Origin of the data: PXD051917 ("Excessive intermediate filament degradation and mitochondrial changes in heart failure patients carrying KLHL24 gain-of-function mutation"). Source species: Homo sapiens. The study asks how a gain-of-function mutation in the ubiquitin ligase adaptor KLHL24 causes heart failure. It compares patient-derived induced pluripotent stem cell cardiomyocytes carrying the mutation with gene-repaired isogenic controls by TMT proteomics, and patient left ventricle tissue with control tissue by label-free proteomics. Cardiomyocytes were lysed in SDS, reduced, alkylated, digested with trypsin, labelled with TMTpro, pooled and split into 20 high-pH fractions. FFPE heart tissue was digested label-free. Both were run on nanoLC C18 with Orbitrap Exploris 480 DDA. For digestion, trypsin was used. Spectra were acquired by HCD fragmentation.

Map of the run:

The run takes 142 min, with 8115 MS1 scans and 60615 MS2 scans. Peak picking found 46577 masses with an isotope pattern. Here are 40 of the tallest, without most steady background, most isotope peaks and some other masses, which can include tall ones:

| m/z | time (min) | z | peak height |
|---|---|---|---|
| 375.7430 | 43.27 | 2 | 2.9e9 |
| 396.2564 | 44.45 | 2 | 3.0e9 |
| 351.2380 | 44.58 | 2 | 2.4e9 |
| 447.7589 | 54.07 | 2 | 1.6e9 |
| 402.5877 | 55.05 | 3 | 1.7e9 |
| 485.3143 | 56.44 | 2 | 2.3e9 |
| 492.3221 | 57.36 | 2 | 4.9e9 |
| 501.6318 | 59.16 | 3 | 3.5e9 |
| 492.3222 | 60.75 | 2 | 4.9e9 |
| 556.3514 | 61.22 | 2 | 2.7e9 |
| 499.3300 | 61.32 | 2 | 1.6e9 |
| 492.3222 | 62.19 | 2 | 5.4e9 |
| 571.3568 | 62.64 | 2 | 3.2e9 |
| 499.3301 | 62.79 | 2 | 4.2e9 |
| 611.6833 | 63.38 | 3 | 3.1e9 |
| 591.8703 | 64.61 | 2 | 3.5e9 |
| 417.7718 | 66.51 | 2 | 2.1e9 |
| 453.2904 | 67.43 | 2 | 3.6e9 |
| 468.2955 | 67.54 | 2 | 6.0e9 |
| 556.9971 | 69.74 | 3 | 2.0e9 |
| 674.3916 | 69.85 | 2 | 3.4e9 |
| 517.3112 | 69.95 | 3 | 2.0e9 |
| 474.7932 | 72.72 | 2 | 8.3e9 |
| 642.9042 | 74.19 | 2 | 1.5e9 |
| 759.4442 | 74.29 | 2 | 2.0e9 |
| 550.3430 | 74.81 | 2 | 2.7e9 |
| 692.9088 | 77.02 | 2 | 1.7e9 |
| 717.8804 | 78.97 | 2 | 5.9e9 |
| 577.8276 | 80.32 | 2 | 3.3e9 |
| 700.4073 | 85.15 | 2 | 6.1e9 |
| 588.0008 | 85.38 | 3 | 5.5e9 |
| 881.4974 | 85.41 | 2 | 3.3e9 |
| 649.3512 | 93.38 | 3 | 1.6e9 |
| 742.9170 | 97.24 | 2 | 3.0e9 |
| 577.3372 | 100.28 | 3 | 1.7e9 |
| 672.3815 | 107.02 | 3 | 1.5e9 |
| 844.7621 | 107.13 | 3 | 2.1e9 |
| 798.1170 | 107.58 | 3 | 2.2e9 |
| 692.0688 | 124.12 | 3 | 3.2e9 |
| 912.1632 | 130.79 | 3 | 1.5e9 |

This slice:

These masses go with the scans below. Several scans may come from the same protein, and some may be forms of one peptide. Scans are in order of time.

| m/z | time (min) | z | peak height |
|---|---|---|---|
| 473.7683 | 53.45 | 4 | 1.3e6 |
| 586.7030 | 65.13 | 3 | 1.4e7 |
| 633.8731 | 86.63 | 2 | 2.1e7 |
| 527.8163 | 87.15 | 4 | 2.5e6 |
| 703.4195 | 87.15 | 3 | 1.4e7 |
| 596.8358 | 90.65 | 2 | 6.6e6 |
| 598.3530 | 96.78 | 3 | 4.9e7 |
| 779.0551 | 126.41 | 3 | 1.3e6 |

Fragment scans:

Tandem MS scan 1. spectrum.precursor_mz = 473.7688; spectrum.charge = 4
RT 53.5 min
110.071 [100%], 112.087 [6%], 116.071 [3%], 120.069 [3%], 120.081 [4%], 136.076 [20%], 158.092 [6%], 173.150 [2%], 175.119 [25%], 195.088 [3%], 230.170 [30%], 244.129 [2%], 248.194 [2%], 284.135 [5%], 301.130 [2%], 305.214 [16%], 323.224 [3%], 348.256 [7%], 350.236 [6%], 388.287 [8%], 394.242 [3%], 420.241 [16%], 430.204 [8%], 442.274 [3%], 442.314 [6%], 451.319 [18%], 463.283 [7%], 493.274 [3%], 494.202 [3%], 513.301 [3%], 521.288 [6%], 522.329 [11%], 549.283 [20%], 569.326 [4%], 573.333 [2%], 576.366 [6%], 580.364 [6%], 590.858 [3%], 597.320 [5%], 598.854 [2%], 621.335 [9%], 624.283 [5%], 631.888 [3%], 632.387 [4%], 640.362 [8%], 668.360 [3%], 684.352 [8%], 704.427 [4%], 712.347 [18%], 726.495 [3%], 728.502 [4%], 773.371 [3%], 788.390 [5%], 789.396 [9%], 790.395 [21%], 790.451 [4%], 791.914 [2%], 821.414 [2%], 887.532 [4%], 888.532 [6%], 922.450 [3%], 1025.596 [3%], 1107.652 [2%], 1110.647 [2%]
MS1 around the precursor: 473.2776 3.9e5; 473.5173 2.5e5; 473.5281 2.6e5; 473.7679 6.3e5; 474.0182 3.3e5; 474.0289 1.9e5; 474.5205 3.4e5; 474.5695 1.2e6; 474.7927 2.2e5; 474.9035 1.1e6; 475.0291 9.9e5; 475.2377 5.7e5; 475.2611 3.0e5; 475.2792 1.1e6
What each peak is:
- 110.071: Imm-H
- 136.076: Imm-Y
- 301.130: int(YH)
- 305.214: tag ion
- 394.242: y4+++
- 420.241: b1
- 442.314: y2++
- 451.319: y1
- 521.288: a2
- 522.329: y3++
- 549.283: b2
- 590.858: y4++
- 684.352: a3
- 712.347: b3
Putative IDs:
#1 (+304.21)-DEYHC(+57.02)K(+304.21)K(+304.21) - confident, 99%
Source protein: Delta(14)-sterol reductase LBR (LBR, Q14739)

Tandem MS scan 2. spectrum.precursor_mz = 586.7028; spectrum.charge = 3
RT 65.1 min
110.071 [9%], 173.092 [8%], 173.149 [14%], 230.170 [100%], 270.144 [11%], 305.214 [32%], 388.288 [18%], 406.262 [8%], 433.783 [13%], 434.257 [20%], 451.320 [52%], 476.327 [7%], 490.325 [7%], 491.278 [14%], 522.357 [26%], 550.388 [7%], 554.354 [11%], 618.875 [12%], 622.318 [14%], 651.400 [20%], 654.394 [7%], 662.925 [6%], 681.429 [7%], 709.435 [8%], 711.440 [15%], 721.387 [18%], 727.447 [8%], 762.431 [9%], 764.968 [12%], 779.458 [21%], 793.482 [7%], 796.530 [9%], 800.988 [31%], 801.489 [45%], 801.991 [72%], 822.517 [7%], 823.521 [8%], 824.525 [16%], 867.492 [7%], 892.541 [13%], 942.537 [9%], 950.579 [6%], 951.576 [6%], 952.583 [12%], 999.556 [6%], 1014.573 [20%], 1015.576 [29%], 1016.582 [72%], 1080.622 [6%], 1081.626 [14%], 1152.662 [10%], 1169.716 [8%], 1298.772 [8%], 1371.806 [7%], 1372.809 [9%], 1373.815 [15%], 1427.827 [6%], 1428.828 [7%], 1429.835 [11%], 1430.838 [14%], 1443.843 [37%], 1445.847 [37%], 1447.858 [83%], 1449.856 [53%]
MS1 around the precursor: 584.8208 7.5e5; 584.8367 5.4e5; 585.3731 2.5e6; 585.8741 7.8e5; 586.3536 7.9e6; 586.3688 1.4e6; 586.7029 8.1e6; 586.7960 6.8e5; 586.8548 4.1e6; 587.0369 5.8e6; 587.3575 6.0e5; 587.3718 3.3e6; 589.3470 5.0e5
What each peak is:
- 305.214: tag ion
- 406.262: a1
- 433.783: b2++
- 434.257: b1
- 451.320: y1
- 490.325: b3++
- 522.357: y2
- 554.354: b4++
- 618.875: b5++
- 651.400: y3
- 654.394: b6++
- 662.925: y6++
- 762.431: y4-NH3
- 779.458: y4
- 892.541: y5
Putative IDs:
#1 (+304.21)-EK(+304.21)IQEAK(+304.21) - confident, 99%
Source protein: Nicotinamide phosphoribosyltransferase (NAMPT, P43490)

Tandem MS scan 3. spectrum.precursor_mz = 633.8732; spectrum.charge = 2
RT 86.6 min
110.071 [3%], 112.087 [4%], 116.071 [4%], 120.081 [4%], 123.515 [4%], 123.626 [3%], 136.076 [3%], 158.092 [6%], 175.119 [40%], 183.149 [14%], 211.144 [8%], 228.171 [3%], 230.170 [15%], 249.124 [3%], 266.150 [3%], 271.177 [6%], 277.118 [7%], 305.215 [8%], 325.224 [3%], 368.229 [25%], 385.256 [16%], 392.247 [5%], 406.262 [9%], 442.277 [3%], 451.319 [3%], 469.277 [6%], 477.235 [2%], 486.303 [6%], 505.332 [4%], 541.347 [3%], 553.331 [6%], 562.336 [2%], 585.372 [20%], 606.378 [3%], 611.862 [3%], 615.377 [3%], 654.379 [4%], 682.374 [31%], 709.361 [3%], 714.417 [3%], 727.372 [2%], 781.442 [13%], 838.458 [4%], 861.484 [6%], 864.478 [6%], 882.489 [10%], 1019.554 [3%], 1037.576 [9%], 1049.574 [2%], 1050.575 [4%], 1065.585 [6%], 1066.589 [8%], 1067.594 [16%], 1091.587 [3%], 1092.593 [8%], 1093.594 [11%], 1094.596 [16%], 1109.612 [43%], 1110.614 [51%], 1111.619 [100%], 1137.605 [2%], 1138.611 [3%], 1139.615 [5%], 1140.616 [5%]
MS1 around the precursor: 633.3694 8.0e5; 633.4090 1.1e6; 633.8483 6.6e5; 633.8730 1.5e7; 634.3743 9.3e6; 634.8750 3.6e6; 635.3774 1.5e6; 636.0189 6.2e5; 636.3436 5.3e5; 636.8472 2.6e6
What each peak is:
- 112.087: Imm-R-NH3
- 120.081: Imm-F
- 158.092: y1-NH3
- 175.119: y1
- 271.177: y2-NH3
- 305.215: tag ion
- 368.229: y3-NH3
- 385.256: y3
- 406.262: b1
- 469.277: y4-NH3
- 477.235: int(FEVT)
- 486.303: y4
- 553.331: b2
- 585.372: y5
- 654.379: a3
- 682.374: b3
- 714.417: y6
- 781.442: b4
- 861.484: y7
- 864.478: b5-H2O
- 882.489: b5
Putative IDs:
#1 (+304.21)-TFEVTPIR - confident, 99%
Source protein: Delta(14)-sterol reductase LBR (LBR, Q14739)

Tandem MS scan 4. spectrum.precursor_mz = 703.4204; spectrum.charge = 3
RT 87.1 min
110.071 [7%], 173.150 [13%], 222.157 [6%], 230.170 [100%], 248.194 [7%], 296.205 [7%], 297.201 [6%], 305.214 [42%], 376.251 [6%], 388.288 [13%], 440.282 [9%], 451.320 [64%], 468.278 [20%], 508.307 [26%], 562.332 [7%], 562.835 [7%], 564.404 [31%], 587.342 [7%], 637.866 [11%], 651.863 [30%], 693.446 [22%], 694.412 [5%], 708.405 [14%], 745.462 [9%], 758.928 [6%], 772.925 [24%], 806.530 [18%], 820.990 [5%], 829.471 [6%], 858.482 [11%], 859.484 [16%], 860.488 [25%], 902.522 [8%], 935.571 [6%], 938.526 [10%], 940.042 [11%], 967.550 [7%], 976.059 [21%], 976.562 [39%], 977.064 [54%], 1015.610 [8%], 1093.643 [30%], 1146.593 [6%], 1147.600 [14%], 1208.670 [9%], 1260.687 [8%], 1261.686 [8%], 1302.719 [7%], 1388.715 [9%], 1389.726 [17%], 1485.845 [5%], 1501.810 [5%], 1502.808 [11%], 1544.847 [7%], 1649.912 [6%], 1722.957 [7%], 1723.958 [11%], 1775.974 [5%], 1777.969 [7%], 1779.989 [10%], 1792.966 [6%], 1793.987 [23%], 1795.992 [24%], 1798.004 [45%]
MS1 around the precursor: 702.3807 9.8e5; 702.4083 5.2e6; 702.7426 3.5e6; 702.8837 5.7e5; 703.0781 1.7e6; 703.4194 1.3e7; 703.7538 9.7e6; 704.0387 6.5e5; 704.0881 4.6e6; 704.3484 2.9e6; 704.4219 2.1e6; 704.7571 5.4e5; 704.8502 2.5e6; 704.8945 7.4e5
What each peak is:
- 305.214: tag ion
- 440.282: a1
- 451.320: y1
- 468.278: b1
- 508.307: b3++
- 564.404: y2
- 587.342: b5++
- 651.863: b6++
- 693.446: y3
- 708.405: b7++
- 772.925: b8++
- 806.530: y4
- 820.990: y9++
- 829.471: b9++
- 935.571: y5
- 1015.610: b3
- 1093.643: y7
- 1208.670: y8
- 1302.719: b6
- 1544.847: b8
Putative IDs:
#1 (+304.21)-YK(+304.21)DGTELELK(+304.21) - confident, 99%
Source protein: Delta(14)-sterol reductase LBR (LBR, Q14739)

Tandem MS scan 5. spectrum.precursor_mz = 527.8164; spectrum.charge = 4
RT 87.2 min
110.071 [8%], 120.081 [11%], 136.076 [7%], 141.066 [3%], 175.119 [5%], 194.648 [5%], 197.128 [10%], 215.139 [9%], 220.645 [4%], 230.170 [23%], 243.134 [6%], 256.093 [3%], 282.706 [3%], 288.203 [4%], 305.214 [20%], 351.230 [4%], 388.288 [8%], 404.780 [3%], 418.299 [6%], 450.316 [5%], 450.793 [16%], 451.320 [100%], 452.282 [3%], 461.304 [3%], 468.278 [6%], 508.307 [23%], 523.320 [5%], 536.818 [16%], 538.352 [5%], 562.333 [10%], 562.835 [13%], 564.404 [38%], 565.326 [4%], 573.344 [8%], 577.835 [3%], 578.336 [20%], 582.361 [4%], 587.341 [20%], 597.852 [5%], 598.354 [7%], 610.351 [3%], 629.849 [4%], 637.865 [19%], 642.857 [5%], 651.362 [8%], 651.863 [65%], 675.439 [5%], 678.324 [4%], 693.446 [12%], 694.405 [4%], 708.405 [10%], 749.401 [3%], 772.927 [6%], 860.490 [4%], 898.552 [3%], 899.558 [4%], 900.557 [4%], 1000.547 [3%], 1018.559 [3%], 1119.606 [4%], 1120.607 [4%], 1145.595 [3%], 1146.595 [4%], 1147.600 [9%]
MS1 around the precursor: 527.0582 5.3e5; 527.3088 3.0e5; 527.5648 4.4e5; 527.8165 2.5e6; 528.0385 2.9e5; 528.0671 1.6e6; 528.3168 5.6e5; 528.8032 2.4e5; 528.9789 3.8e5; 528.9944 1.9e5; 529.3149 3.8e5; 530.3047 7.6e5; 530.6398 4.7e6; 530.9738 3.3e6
The same neutral mass as scan 4, in a different charge state and at about the same time. The peaks in common include scan 4's b3++, b5++, b6++, b7++, b8++, y1, y2 and y3.
What each peak is:
- 136.076: Imm-Y
- 215.139: int(EL-CO)
- 243.134: int(EL)
- 282.706: y2++
- 305.214: tag ion
- 450.793: b2++
- 451.320: y1
- 468.278: b1
- 508.307: b3++
- 536.818: b4++
- 564.404: y2
- 578.336: b5-H2O++
- 587.341: b5++
- 642.857: b6-H2O++
- 651.863: b6++
- 675.439: y3-H2O
- 693.446: y3
- 708.405: b7++
- 772.927: b8++
Putative IDs:
#1 (+304.21)-YK(+304.21)DGTELELK(+304.21) - confident, 99%
Source protein: Delta(14)-sterol reductase LBR (LBR, Q14739)

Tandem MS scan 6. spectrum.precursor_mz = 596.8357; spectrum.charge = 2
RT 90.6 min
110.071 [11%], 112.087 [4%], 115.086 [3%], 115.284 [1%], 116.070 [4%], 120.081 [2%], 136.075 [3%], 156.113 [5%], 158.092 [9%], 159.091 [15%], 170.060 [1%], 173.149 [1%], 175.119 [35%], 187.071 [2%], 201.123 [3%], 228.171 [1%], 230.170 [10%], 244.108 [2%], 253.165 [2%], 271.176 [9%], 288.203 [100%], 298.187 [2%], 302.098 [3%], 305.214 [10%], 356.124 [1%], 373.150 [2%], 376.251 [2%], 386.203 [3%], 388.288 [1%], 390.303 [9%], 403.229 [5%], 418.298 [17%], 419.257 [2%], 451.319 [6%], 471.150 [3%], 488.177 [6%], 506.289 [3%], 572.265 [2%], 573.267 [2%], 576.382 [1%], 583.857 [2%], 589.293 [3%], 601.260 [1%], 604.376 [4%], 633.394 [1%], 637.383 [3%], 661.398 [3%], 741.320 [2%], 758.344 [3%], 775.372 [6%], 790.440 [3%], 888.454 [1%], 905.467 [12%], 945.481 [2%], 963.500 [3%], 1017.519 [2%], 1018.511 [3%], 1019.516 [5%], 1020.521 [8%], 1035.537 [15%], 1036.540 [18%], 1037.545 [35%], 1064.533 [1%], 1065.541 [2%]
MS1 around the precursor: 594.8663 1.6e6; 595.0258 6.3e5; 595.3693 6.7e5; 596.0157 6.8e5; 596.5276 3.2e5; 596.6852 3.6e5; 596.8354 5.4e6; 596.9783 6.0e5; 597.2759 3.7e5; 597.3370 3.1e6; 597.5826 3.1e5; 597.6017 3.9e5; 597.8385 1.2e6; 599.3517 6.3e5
What each peak is:
- 112.087: Imm-R-NH3
- 158.092: y1-NH3
- 159.091: Imm-W
- 175.119: y1
- 187.071: int(GE)
- 244.108: int(WG)
- 271.176: y2-NH3
- 288.203: y2
- 302.098: int(GED)
- 305.214: tag ion
- 373.150: int(WGE)
- 386.203: y3-NH3
- 390.303: a1
- 403.229: y3
- 418.298: b1
- 488.177: int(WGED)
- 572.265: y5-NH3
- 576.382: a2
- 589.293: y5
- 604.376: b2
- 661.398: b3
- 758.344: y6-NH3
- 775.372: y6
- 790.440: b4
- 905.467: b5
Putative IDs:
#1 (+304.21)-IWGEDLR - confident, 99%
Source protein: Nicotinamide phosphoribosyltransferase (NAMPT, P43490)

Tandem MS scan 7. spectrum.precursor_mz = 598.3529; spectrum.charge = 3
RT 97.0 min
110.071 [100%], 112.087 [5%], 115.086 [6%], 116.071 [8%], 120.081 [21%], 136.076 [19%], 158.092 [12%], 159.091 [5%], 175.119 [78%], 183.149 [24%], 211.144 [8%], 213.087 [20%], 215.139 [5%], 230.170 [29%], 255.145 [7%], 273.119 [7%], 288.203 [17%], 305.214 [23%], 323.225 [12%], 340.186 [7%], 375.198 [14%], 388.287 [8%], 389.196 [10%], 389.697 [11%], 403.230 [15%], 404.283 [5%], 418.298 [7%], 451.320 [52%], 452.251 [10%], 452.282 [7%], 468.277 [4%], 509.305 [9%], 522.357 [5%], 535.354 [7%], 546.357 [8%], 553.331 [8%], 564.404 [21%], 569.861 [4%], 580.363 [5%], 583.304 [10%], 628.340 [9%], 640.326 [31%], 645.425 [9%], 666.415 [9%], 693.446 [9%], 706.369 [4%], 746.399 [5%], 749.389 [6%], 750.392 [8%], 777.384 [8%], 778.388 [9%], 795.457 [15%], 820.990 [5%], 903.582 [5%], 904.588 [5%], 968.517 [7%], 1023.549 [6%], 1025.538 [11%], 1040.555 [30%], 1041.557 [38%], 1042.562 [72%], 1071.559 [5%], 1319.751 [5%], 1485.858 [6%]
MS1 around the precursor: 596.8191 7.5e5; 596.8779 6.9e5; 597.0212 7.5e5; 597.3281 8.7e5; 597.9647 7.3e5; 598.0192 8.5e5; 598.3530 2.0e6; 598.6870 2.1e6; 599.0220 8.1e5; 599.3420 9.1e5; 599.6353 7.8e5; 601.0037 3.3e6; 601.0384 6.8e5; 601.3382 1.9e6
What each peak is:
- 110.071: Imm-H
- 136.076: Imm-Y
- 305.214: tag ion
- 340.186: int(PIE)
- 389.196: b4++
- 451.320: y1
- 468.277: b1
- 564.404: y2
- 583.304: b2
- 640.326: b3
- 693.446: y3
- 749.389: a4
- 777.384: b4
- 903.582: y5
- 904.588: y5 isotope
Putative IDs:
#1 (+304.21)-YDGHLPIEIK(+304.21) - confident, 99%
Source protein: Nicotinamide phosphoribosyltransferase (NAMPT, P43490)

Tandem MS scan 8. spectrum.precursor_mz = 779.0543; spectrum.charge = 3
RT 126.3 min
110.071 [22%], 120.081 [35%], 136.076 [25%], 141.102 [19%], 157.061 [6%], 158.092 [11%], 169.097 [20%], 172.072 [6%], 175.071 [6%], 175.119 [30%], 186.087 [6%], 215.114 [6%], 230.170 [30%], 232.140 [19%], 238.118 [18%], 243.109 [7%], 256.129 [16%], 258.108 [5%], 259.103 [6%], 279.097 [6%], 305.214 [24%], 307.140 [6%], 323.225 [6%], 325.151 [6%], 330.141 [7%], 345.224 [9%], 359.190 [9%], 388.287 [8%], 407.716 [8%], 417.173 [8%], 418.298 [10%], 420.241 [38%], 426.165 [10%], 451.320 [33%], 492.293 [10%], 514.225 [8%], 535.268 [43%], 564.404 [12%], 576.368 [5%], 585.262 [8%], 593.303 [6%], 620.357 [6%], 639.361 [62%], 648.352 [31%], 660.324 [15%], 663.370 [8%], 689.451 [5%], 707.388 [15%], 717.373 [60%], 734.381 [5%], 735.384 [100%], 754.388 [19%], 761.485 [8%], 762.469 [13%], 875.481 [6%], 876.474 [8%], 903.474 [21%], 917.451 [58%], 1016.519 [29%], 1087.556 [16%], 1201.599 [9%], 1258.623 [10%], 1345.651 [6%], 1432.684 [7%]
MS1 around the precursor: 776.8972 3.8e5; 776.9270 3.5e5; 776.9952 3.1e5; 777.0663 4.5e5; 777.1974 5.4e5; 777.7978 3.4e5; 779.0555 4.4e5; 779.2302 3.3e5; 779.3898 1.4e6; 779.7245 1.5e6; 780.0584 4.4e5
What each peak is:
- 120.081: Imm-F
- 136.076: Imm-Y
- 141.102: int(PA-CO)
- 157.061: int(SS-H2O)
- 158.092: y1-NH3
- 169.097: int(PA)
- 172.072: int(GN)
- 175.071: int(SS)
- 175.119: y1
- 186.087: int(NA)
- 215.114: y2-NH3
- 232.140: y2
- 238.118: int(SPA-H2O)
- 243.109: int(GNA)
- 256.129: int(SPA)
- 259.103: int(SGN)
- 279.097: int(YD)
- 305.214: tag ion
- 330.141: int(SGNA)
- 345.224: y3
- 420.241: b1
- 426.165: int(YDF)
- 492.293: y4
- 514.225: int(PASSGN)
- 535.268: b2
- 620.357: a3
- 639.361: y5
- 648.352: b3
- 707.388: a4
- 717.373: b4-H2O
- 735.384: b4
- 754.388: y6
- 875.481: a6
- 903.474: b6
- 917.451: y7
- 1016.519: y8
- 1087.556: y9
- 1201.599: y10
- 1258.623: y11
- 1345.651: y12
- 1432.684: y13
Putative IDs:
#1 (+304.21)-N(+0.98)DLSPASSGNAVYDFFIGR - confident, 99%
Source protein: Delta(14)-sterol reductase LBR (LBR, Q14739)

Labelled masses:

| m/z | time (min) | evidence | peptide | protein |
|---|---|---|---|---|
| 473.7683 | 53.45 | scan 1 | (+304.21)-DEYHC(+57.02)K(+304.21)K(+304.21) | LBR |
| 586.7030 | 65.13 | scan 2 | (+304.21)-EK(+304.21)IQEAK(+304.21) | NAMPT |
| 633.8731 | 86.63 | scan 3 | (+304.21)-TFEVTPIR | LBR |
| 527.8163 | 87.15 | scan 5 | (+304.21)-YK(+304.21)DGTELELK(+304.21) | LBR |
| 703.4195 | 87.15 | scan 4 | (+304.21)-YK(+304.21)DGTELELK(+304.21) | LBR |
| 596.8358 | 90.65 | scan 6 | (+304.21)-IWGEDLR | NAMPT |
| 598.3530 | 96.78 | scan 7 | (+304.21)-YDGHLPIEIK(+304.21) | NAMPT |
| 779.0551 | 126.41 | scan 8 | (+304.21)-N(+0.98)DLSPASSGNAVYDFFIGR | LBR |

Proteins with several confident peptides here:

- Scans 1, 3, 4, 5 and 8: 4 peptides of Delta(14)-sterol reductase LBR (LBR, Q14739). These scans cover residues 41-50, 196-203, 354-372 and 587-593 of its 615 residues.
- Scans 2, 6 and 7: 3 peptides of Nicotinamide phosphoribosyltransferase (NAMPT, P43490). These scans cover residues 78-84, 108-117 and 290-296 of its 491 residues.